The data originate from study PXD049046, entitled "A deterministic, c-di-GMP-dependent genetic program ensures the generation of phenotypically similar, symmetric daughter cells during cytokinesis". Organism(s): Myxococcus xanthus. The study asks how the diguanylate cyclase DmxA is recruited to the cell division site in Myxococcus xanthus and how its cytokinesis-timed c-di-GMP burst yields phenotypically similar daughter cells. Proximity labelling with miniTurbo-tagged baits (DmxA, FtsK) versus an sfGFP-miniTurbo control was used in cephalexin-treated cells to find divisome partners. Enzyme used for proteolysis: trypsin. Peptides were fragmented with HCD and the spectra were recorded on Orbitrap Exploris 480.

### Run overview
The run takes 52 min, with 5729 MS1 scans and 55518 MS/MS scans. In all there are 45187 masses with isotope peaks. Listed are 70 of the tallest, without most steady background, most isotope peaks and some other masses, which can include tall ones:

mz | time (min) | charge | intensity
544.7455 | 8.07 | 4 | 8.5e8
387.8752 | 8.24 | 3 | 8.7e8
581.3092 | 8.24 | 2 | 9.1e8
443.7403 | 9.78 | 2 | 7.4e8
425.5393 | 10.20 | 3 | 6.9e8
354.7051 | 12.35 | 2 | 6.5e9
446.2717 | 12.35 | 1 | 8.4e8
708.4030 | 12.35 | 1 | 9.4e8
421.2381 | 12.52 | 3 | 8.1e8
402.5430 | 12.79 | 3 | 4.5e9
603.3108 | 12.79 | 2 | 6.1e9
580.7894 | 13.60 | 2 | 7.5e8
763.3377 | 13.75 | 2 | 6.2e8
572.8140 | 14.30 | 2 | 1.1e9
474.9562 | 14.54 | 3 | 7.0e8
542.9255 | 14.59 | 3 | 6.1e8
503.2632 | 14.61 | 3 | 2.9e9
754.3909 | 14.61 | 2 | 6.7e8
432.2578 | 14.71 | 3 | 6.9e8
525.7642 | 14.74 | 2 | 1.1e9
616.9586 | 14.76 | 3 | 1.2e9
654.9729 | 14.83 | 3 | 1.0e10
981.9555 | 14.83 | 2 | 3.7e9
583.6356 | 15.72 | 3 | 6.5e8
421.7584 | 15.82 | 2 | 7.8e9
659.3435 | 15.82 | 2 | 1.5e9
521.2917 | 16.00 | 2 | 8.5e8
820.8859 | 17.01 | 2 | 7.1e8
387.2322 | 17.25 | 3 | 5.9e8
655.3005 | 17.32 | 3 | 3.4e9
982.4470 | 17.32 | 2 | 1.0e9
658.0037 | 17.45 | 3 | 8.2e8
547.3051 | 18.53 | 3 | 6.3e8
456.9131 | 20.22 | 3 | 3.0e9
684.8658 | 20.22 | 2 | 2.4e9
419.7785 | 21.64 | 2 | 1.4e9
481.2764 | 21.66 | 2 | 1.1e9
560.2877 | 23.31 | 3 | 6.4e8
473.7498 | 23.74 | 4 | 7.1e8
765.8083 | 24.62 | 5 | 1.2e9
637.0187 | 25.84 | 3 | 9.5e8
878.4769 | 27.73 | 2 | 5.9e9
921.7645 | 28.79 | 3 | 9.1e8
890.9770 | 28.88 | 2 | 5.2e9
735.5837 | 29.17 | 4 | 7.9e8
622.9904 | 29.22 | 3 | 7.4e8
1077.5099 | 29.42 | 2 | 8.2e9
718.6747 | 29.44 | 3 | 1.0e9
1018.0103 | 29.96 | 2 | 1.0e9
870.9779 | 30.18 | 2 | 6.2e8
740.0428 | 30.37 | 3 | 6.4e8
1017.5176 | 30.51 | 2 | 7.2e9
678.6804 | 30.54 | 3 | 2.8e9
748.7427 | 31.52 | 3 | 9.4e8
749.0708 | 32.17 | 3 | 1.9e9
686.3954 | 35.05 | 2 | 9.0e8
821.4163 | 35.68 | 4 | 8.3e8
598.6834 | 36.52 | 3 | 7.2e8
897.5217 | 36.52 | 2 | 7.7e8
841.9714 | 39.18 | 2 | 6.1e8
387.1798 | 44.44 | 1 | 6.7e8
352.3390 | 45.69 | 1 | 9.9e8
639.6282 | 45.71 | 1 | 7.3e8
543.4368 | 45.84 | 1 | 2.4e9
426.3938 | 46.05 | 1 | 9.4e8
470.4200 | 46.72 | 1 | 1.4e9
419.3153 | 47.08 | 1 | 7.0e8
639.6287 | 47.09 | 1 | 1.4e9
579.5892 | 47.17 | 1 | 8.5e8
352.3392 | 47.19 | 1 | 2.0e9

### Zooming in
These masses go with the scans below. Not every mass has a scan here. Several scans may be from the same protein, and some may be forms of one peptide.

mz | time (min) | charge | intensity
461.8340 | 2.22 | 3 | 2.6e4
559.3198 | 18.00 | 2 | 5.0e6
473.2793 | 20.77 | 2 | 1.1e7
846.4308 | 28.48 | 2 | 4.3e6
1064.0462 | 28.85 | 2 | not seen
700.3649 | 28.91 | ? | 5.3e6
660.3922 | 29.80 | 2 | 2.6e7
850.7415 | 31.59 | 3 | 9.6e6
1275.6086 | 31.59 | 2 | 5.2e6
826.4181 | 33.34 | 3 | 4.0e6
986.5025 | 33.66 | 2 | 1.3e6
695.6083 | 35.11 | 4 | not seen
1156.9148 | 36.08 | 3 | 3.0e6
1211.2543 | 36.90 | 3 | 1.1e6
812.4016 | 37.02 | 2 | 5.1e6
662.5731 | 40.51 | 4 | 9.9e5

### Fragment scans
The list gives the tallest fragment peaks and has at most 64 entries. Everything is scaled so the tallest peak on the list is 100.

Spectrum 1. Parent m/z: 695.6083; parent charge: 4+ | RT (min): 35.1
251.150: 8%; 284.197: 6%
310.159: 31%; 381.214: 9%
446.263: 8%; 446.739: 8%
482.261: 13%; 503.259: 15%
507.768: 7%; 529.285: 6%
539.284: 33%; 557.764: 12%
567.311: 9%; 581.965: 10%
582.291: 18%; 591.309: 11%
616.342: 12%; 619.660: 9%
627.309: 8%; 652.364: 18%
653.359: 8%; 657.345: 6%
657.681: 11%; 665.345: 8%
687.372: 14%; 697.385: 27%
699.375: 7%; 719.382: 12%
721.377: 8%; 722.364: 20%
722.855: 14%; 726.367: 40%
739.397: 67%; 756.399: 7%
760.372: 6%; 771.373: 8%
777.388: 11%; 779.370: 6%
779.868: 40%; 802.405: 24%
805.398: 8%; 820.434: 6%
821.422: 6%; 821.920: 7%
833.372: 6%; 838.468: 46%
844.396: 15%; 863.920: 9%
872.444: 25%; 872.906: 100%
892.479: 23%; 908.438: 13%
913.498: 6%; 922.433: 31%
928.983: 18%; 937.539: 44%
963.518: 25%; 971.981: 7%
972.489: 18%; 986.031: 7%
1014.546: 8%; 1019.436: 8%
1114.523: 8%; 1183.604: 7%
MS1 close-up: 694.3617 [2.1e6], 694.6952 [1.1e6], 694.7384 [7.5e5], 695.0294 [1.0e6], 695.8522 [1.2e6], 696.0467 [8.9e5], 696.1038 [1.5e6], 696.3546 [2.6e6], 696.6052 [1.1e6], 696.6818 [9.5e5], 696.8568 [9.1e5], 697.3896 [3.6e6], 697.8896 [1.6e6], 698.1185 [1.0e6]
Ion assignments:
381.214 → y3
482.261 → y4
539.284 → y5
652.364 → y6
739.397 → y7
838.468 → y8
937.539 → y9
627.309 → b5
721.377 → b13^2
Best candidate: FRGEHLPSLAAFDDEGVVVSLGTFSK via the M+1 peak
Assignment confidence: very likely
Protein: Aminotransferase (BHS09_00990, A0AAE6FUU5)

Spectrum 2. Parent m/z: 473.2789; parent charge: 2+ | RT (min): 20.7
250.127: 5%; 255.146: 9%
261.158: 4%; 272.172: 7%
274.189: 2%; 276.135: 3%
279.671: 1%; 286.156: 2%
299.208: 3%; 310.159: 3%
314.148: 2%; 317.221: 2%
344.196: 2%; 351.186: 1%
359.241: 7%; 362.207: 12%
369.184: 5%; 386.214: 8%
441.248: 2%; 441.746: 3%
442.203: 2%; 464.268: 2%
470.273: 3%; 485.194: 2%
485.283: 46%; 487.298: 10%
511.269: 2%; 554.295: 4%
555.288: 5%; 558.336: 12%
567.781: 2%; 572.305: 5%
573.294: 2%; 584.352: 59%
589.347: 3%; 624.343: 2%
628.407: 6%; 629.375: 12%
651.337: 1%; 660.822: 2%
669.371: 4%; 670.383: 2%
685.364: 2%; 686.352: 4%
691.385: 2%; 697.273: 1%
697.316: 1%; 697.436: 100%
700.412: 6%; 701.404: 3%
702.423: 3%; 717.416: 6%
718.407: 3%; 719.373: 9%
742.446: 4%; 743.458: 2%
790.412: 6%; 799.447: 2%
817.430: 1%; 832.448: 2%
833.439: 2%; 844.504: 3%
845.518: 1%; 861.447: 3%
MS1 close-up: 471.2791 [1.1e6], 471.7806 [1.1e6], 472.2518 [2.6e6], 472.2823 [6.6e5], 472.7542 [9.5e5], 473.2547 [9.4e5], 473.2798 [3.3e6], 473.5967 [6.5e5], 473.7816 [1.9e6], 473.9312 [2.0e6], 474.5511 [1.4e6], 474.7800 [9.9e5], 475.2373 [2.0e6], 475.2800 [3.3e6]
Ion assignments:
272.172 → y2
386.214 → y3
485.283 → y4
584.352 → y5
697.436 → y6
844.504 → y7
362.207 → b3
255.146 → y2-NH3
344.196 → b3-H2O
261.158 → internal FL
Best candidate: TFLVVNPR
Assignment confidence: near certain
Protein: DAGKc domain-containing protein (MXAN_4683, Q1D3C4)
Likely co-fragmented peptide: KIDGASFAAAQLAR, 3+, precursor 473.60. Ions: y3 359.241, y4 487.298, y5 558.336, b6 572.305, y6 629.375, y7 700.412, b7 719.373, b8 790.412, b9 861.447

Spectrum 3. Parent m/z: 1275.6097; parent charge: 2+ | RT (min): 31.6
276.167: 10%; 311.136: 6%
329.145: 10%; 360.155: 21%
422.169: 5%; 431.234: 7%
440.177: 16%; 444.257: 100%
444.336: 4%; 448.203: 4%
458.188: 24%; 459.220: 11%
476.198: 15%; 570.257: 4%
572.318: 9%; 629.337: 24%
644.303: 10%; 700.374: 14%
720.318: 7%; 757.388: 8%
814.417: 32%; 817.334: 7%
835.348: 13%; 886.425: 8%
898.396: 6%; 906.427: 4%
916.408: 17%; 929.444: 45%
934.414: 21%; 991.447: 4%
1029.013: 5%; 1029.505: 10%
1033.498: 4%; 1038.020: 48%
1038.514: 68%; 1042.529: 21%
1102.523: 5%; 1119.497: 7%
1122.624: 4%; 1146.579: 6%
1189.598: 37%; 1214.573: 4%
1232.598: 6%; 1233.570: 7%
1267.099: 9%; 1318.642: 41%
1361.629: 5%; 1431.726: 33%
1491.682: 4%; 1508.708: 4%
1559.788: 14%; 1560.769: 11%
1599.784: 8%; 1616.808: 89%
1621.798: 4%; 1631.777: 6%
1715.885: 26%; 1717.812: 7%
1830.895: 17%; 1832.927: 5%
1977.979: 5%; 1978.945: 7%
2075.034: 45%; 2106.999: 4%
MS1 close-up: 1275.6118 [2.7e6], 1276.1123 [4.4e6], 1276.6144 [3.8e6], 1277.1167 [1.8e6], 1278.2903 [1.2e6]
Ion assignments:
276.167 → y2
444.257 → y4
572.318 → y5
629.337 → y6
700.374 → y7
814.417 → y8
929.444 → y9
1042.529 → y10
1189.598 → y11
1318.642 → y12
1431.726 → y13
1559.788 → y14
1616.808 → y15
1715.885 → y16
1830.895 → y17
1977.979 → y18
2075.034 → y19
1038.020 → y19^2
1102.523 → y20^2
476.198 → b5
720.318 → b7
835.348 → b8
934.414 → b9
991.447 → b10
1119.497 → b11
1232.598 → b12
1361.629 → b13
1508.708 → b14
1621.798 → b15
2106.999 → b20
1599.784 → y15-NH3
1029.013 → y19-H2O^2
1029.505 → y19-NH3^2
329.145 → b4-H2O
458.188 → b5-H2O
817.334 → b8-H2O
916.408 → b9-H2O
1214.573 → b12-H2O
1491.682 → b14-NH3
448.203 → a5
906.427 → a9
1267.099 → precursor-NH3^2
360.155 → internal PFD
644.303 → internal PFDVGQ
1038.514 → y19^2 M+1
Best candidate: SGTTEPFDVGQLEFIDNAGQPATR
Assignment confidence: near certain
Protein: DAGKc domain-containing protein (MXAN_4683, Q1D3C4)

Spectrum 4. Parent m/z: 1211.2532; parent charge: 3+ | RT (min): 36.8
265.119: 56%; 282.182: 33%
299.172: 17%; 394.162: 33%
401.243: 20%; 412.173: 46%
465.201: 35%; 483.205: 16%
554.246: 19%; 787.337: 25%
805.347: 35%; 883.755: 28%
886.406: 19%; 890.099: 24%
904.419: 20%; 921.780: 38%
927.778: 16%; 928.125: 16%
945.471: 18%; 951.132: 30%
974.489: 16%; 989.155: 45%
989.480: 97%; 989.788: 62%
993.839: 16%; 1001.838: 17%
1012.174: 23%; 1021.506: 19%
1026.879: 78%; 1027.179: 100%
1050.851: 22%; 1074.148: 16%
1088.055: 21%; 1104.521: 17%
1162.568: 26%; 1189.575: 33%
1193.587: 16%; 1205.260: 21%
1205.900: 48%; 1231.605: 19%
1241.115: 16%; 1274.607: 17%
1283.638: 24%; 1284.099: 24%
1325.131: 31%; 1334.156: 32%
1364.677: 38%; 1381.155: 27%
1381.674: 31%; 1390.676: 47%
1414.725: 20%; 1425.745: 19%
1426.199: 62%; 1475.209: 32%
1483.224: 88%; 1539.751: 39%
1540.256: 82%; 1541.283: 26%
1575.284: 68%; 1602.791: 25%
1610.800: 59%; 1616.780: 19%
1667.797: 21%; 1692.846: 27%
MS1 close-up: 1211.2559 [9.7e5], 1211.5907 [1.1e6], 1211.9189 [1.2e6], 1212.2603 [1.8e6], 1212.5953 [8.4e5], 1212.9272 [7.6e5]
Ion assignments:
412.173 → y3
483.205 → y4
554.246 → y5
1364.677 → y25^2
401.243 → b4
805.347 → b7
904.419 → b8
1104.521 → b19^2
1189.575 → b21^2
1334.156 → b24^2
1390.676 → b25^2
1426.199 → b26^2
1483.224 → b27^2
1539.751 → b28^2
1575.284 → b29^2
1610.800 → b30^2
394.162 → y3-H2O
465.201 → y4-H2O
282.182 → b3-H2O
787.337 → b7-H2O
886.406 → b8-H2O
1274.607 → b23-H2O^2
1325.131 → b24-H2O^2
1381.674 → b25-H2O^2
1205.260 → precursor-H2O^3
265.119 → internal YT
299.172 → internal LAN
1540.256 → b28^2 M+1
Best candidate: VTVTC(+57.02)EDVPEGIRQEDHIEGLTSTLANLAAYTE
Assignment confidence: very likely
Protein: Aha1 domain family protein (MXAN_3391, Q1D6Y5)

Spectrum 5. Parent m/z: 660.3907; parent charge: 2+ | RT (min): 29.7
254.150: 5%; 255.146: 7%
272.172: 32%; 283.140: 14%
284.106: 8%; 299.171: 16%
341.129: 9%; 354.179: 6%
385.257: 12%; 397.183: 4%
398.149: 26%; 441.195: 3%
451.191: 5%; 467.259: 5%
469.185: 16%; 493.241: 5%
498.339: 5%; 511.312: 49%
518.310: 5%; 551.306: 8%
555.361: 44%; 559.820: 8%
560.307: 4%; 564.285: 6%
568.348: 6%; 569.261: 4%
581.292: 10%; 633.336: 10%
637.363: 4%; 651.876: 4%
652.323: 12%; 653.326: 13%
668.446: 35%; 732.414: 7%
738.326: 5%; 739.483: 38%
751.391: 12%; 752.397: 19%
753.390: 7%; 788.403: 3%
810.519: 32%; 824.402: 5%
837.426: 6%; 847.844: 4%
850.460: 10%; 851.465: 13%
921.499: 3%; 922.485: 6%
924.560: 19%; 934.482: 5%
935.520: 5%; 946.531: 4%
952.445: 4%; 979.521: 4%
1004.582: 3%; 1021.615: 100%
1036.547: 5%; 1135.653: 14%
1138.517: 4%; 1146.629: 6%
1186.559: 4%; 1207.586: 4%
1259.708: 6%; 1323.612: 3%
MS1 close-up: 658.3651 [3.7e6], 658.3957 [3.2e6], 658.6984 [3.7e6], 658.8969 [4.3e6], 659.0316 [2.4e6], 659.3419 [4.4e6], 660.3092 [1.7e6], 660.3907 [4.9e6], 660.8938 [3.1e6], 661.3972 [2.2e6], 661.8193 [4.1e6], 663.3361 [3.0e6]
Ion assignments:
272.172 → y2
385.257 → y3
498.339 → y4
555.361 → y5
668.446 → y6
739.483 → y7
810.519 → y8
924.560 → y9
1021.615 → y10
511.312 → y10^2
1135.653 → y11
299.171 → b3
935.520 → b10
255.146 → y2-NH3
1004.582 → y10-NH3
559.820 → y11-NH3^2
493.241 → b5-NH3
651.876 → precursor-NH3^2
283.140 → internal PNA
354.179 → internal PNAA
397.183 → internal NPNA
467.259 → internal PNAAL
Best candidate: ALNPNAALGLIPR
Assignment confidence: near certain
Protein: DAGKc domain-containing protein (MXAN_4683, Q1D3C4)

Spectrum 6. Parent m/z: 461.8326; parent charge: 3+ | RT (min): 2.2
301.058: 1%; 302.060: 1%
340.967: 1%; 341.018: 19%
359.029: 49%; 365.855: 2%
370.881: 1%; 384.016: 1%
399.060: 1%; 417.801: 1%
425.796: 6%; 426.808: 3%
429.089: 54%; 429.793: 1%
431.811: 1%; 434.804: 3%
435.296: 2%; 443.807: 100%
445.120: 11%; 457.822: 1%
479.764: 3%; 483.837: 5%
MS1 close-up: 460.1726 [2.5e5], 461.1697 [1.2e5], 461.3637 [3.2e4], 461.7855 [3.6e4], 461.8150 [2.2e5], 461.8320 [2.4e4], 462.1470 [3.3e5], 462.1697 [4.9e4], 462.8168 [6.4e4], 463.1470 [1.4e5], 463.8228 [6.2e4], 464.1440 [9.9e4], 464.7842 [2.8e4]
Ion assignments: nothing assigned
Best candidate: unknown

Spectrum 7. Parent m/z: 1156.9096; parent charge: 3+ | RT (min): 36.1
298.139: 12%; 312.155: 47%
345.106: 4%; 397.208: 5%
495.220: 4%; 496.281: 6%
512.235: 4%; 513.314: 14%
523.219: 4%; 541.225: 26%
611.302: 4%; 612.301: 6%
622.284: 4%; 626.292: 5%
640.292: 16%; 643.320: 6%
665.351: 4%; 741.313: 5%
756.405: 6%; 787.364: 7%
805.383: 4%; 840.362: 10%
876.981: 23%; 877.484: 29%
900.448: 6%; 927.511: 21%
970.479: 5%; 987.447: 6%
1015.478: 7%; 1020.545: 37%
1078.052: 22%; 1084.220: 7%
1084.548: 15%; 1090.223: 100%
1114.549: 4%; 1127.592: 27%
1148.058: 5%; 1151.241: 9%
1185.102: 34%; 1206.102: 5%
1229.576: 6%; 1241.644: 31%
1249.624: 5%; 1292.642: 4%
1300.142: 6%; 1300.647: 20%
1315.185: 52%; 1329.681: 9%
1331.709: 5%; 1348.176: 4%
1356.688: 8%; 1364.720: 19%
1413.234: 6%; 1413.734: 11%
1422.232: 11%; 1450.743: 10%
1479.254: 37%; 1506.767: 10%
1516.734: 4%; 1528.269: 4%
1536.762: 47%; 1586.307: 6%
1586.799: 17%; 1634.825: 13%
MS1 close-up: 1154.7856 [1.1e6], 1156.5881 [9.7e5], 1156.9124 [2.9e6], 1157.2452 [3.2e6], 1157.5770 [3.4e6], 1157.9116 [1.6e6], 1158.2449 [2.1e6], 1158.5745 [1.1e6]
Ion assignments:
513.314 → y5
1329.681 → y12
665.351 → y12^2
876.981 → y16^2
927.511 → y17^2
1020.545 → y19^2
1078.052 → y20^2
1127.592 → y21^2
1185.102 → y22^2
1241.644 → y23^2
1315.185 → y24^2
1364.720 → y25^2
1422.232 → y26^2
1450.743 → y27^2
1479.254 → y28^2
1536.762 → y29^2
1586.307 → y30^2
1634.825 → y31^2
1090.223 → y31^3
298.139 → b3
397.208 → b4
512.235 → b5
741.313 → b8
840.362 → b9
987.447 → b10
496.281 → y5-NH3
1413.234 → y26-H2O^2
1413.734 → y26-NH3^2
1528.269 → y29-NH3^2
1151.241 → precursor-NH3^3
312.155 → internal PVD
345.106 → internal DGGD
541.225 → internal PVDGGD
877.484 → y16^2 M+1
1586.799 → y30^2 M+1
Best candidate: AEPVDGGDVFLDVDGETPGRLPC(+57.02)TMTLLPGAIR
Assignment confidence: near certain
Protein: DAGKc domain-containing protein (MXAN_4683, Q1D3C4)

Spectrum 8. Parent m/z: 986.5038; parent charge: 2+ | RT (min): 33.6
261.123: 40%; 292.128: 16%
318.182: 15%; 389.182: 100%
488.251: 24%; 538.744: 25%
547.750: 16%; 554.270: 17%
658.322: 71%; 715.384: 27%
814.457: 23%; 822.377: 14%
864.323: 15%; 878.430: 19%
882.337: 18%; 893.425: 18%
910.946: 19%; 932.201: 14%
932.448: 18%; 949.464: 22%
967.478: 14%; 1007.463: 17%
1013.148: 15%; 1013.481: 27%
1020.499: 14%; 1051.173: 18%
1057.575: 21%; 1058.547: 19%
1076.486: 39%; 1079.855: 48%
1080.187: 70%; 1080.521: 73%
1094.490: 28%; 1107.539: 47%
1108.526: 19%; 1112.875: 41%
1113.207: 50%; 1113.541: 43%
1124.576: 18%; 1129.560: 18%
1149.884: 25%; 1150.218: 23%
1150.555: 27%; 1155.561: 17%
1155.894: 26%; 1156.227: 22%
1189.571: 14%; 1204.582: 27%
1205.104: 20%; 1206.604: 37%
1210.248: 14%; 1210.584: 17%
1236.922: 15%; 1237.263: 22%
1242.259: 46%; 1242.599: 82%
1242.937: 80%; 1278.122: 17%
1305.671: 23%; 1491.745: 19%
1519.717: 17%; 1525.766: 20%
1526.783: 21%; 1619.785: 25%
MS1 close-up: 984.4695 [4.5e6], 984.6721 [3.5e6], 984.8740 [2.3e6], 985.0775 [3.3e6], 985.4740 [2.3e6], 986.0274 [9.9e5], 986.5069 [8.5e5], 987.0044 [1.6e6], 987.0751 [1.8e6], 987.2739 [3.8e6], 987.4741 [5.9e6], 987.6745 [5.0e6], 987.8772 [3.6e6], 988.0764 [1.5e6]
Ion assignments:
658.322 → y6
1058.547 → y9
1129.560 → y10
1525.766 → y14
318.182 → b3
261.123 → y2-NH3
1619.785 → b15-H2O
Best candidate: AFVEPEAVATWLPPEGMK
Assignment confidence: very likely
Protein: Aha1 domain family protein (MXAN_3391, Q1D6Y5)

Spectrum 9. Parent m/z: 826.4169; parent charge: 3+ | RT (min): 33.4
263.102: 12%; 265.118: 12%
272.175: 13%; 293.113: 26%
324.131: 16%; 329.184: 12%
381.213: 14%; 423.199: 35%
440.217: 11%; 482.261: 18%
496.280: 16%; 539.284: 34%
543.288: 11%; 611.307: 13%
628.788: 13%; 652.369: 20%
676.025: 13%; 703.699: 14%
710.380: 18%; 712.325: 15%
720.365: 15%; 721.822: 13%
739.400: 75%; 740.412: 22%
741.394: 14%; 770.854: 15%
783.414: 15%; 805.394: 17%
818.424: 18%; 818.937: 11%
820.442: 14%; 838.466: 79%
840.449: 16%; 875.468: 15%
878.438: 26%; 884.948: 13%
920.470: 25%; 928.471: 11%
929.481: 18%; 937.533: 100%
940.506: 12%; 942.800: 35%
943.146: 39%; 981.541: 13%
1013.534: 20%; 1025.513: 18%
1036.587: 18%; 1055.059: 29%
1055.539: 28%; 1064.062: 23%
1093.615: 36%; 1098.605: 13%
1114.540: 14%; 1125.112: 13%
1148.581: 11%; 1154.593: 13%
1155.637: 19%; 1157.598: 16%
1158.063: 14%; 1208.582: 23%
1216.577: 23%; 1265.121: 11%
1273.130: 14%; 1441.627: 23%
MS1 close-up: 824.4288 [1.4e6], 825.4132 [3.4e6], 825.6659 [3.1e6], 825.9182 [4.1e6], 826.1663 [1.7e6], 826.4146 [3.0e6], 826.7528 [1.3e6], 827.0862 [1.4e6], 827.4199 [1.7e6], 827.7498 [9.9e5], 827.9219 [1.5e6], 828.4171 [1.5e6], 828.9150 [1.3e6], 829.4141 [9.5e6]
Ion assignments:
381.213 → y3
482.261 → y4
539.284 → y5
652.369 → y6
739.400 → y7
838.466 → y8
937.533 → y9
1093.615 → y11
324.131 → b3
423.199 → b4
720.365 → b7
878.438 → b9
1025.513 → b10
1441.627 → b14
770.854 → b15^2
263.102 → internal FD
Best candidate: GEHVPSLSAFDDEGVVVSLGTFSK
Assignment confidence: very likely
Protein: a variant or close relative of Aminotransferase (BHS09_00990, A0AAE6FUU5)

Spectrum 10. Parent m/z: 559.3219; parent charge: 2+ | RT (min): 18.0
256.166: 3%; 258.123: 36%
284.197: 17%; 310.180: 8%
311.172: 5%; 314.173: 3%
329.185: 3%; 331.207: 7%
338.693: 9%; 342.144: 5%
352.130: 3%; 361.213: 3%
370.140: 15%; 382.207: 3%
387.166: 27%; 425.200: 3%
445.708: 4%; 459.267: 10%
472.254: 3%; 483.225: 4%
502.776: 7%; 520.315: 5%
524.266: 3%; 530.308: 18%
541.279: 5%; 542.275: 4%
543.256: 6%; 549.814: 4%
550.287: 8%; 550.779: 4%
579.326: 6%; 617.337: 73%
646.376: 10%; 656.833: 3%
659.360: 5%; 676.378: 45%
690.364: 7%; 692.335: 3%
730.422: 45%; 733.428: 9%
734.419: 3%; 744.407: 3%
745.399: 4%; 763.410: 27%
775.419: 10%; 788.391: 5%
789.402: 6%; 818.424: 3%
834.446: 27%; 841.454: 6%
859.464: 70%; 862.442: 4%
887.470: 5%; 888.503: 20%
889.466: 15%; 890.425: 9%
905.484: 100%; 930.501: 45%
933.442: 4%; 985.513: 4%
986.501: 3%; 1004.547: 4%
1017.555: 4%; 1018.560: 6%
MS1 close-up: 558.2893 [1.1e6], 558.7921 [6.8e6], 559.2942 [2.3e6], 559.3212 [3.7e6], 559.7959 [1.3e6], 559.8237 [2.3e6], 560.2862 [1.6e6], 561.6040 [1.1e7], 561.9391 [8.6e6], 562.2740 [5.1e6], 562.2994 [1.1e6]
Ion assignments:
579.326 → y5
676.378 → y6
338.693 → y6^2
763.410 → y7
382.207 → y7^2
834.446 → y8
905.484 → y9
1018.560 → y10
284.197 → b3
745.399 → y7-H2O
887.470 → y9-H2O
256.166 → internal IAA
Best candidate: VIAASPGALYR
Assignment confidence: near certain
Protein: Aha1 domain family protein (MXAN_3391, Q1D6Y5)
Likely co-fragmented peptide: WAEISAQVGR, 2+, precursor 558.79. Ions: b2 258.123, y3 331.207, b3 387.166, y4 459.267, y5 530.308, y6 617.337, y7 730.422, y8 859.464, y9 930.501

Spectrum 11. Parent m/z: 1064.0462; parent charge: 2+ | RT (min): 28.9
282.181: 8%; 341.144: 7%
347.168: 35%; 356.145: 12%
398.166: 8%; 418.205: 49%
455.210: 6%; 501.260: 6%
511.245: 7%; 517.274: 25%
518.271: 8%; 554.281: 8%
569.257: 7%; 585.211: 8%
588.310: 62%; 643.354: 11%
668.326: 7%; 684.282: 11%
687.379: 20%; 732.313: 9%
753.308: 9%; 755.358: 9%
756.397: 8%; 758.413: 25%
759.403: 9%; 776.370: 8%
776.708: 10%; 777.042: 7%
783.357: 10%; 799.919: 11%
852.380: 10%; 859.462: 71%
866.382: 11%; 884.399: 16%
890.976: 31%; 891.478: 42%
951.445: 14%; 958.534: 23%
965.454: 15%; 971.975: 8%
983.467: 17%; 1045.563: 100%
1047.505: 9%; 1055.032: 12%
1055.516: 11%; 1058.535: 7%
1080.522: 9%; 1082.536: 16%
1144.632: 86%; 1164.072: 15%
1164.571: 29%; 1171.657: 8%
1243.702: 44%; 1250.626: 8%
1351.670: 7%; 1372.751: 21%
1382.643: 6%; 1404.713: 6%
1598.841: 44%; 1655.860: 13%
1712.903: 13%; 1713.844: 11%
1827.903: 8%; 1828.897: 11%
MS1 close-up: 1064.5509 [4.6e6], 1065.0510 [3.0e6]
Ion assignments:
347.168 → y3
418.205 → y4
517.274 → y5
588.310 → y6
687.379 → y7
758.413 → y8
859.462 → y9
958.534 → y10
1045.563 → y11
1144.632 → y12
1243.702 → y13
1372.751 → y14
1598.841 → y16
799.919 → y16^2
1655.860 → y17
1827.903 → y19
755.358 → b8
884.399 → b9
983.467 → b10
1082.536 → b11
282.181 → b3-H2O
866.382 → b9-H2O
965.454 → b10-H2O
1250.626 → b13-H2O
1351.670 → b14-H2O
341.144 → internal GGPE
356.145 → internal PEE
455.210 → internal PEEV
554.281 → internal PEEVV
1828.897 → y19 M+1
Best candidate: LSVDGGPEEVVSVTAVAVAN(+0.98)GR
Assignment confidence: very likely
Protein: DAGKc domain-containing protein (MXAN_4683, Q1D3C4)

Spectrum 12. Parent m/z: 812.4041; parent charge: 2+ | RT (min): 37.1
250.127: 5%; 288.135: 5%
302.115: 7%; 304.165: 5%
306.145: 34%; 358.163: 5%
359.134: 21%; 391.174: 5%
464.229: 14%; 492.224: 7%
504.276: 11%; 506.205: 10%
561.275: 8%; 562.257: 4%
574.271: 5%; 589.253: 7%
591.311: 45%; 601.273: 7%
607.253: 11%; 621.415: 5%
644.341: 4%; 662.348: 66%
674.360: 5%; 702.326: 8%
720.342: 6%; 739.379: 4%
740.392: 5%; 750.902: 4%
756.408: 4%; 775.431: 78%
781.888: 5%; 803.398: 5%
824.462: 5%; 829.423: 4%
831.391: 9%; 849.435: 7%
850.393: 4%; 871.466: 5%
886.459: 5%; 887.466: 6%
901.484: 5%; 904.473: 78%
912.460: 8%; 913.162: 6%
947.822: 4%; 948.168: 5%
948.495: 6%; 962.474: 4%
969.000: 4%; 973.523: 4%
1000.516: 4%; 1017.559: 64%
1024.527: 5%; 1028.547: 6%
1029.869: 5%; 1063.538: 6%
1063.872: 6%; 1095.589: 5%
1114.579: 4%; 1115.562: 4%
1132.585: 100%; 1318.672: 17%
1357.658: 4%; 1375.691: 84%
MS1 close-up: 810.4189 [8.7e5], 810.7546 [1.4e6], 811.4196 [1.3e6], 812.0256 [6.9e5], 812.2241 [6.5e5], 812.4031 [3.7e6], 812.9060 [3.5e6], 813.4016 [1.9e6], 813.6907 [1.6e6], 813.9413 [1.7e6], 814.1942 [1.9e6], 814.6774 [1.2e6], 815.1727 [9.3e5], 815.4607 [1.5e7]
Ion assignments:
304.165 → y2
504.276 → y4
591.311 → y5
662.348 → y6
775.431 → y7
904.473 → y8
1017.559 → y9
1132.585 → y10
1318.672 → y11
1375.691 → y12
306.145 → b3
492.224 → b4
607.253 → b5
720.342 → b6
962.474 → b8
644.341 → y6-H2O
886.459 → y8-H2O
1114.579 → y10-H2O
1115.562 → y10-NH3
288.135 → b3-H2O
702.326 → b6-H2O
464.229 → a4
803.398 → precursor-H2O^2
302.115 → internal WD
358.163 → internal DLE
359.134 → internal GWD
506.205 → internal FGWD
Best candidate: TFGWDLELASSLER
Assignment confidence: near certain
Protein: DAGKc domain-containing protein (MXAN_4683, Q1D3C4)

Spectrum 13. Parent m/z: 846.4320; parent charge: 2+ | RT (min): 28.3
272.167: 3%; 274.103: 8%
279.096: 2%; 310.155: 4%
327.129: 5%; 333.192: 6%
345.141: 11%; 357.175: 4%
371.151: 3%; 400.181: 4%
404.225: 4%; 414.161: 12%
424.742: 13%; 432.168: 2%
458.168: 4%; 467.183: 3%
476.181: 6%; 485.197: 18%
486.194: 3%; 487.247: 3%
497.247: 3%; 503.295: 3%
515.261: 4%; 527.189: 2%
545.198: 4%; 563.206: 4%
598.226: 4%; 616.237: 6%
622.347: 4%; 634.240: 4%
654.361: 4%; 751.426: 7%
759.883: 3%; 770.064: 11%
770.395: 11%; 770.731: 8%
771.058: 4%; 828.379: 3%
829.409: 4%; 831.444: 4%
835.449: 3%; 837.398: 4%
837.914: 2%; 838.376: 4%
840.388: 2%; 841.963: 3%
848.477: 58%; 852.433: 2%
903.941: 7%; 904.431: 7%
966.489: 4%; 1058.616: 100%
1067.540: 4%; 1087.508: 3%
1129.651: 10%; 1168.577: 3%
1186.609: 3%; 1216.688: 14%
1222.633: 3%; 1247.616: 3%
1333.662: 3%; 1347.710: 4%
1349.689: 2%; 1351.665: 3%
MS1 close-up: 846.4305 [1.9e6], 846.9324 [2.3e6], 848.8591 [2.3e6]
Ion assignments:
751.426 → y6
848.477 → y7
1058.616 → y9
1129.651 → y10
1216.688 → y11
1347.710 → y12
274.103 → b3
345.141 → b4
476.181 → b5
563.206 → b6
831.444 → y7-NH3
327.129 → b4-H2O
458.168 → b5-H2O
545.198 → b6-H2O
616.237 → b7-H2O
837.914 → precursor-NH3^2
Best candidate: SADAMSAPLPPPPVWR
Assignment confidence: near certain
Protein: Aminotransferase (BHS09_00990, A0AAE6FUU5)

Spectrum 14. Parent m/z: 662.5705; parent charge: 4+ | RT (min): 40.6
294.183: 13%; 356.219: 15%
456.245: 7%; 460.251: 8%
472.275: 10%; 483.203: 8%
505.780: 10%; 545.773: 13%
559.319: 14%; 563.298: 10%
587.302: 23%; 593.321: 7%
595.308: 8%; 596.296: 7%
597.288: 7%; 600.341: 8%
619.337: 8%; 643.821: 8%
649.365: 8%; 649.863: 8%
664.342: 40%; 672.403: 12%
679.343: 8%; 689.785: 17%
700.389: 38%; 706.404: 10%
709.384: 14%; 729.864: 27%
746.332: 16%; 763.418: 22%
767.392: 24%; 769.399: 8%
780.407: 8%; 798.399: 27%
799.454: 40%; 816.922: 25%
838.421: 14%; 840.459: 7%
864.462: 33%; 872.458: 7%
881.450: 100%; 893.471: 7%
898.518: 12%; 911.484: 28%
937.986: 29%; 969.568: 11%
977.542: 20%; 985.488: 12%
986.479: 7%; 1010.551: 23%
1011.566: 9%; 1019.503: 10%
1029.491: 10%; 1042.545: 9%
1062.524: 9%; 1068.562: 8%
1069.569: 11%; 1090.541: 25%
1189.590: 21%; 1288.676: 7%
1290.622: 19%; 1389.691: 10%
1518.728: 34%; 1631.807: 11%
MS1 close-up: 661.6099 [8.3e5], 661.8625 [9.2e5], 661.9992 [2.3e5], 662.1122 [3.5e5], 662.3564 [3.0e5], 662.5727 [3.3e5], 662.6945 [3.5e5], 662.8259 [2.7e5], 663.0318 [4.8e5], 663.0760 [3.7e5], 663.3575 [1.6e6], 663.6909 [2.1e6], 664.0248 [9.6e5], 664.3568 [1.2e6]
Ion assignments: nothing assigned
Best candidate: no peptide assigned

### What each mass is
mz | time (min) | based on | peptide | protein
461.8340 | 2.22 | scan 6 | no label | -
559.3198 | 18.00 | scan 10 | VIAASPGALYR | Aha1 domain family protein (Q1D6Y5)
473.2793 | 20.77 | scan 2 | TFLVVNPR | DAGKc domain-containing protein (Q1D3C4)
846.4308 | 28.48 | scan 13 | SADAMSAPLPPPPVWR | Aminotransferase (A0AAE6FUU5)
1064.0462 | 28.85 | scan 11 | LSVDGGPEEVVSVTAVAVAN(+0.98)GR | DAGKc domain-containing protein (Q1D3C4)
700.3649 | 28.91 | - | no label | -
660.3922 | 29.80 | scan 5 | ALNPNAALGLIPR | DAGKc domain-containing protein (Q1D3C4)
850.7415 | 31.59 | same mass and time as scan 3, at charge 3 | SGTTEPFDVGQLEFIDNAGQPATR | DAGKc domain-containing protein (Q1D3C4)
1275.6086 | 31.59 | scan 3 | SGTTEPFDVGQLEFIDNAGQPATR | DAGKc domain-containing protein (Q1D3C4)
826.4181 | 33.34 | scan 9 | GEHVPSLSAFDDEGVVVSLGTFSK | a variant or close relative of Aminotransferase (A0AAE6FUU5)
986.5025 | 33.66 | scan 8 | AFVEPEAVATWLPPEGMK | Aha1 domain family protein (Q1D6Y5)
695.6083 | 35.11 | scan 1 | FRGEHLPSLAAFDDEGVVVSLGTFSK via the M+1 peak | Aminotransferase (A0AAE6FUU5)
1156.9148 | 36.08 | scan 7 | AEPVDGGDVFLDVDGETPGRLPC(+57.02)TMTLLPGAIR | DAGKc domain-containing protein (Q1D3C4)
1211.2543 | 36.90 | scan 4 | VTVTC(+57.02)EDVPEGIRQEDHIEGLTSTLANLAAYTE | Aha1 domain family protein (Q1D6Y5)
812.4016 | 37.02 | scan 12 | TFGWDLELASSLER | DAGKc domain-containing protein (Q1D3C4)
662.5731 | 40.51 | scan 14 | no label | -

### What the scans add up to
- Scans 1, 9 and 13: 3 peptides of Aminotransferase (BHS09_00990, A0AAE6FUU5) or of its close relatives.
- Scans 2, 3, 5, 7, 11 and 12: 6 peptides of DAGKc domain-containing protein (MXAN_4683, Q1D3C4). These scans cover residues 3-10, 82-94, 103-116, 119-142, 191-212 and 272-304 of its 308 residues.
- Scans 4, 8 and 10: 3 peptides of Aha1 domain family protein (MXAN_3391, Q1D6Y5). These scans cover residues 17-45 and 128-160 of its 160 residues.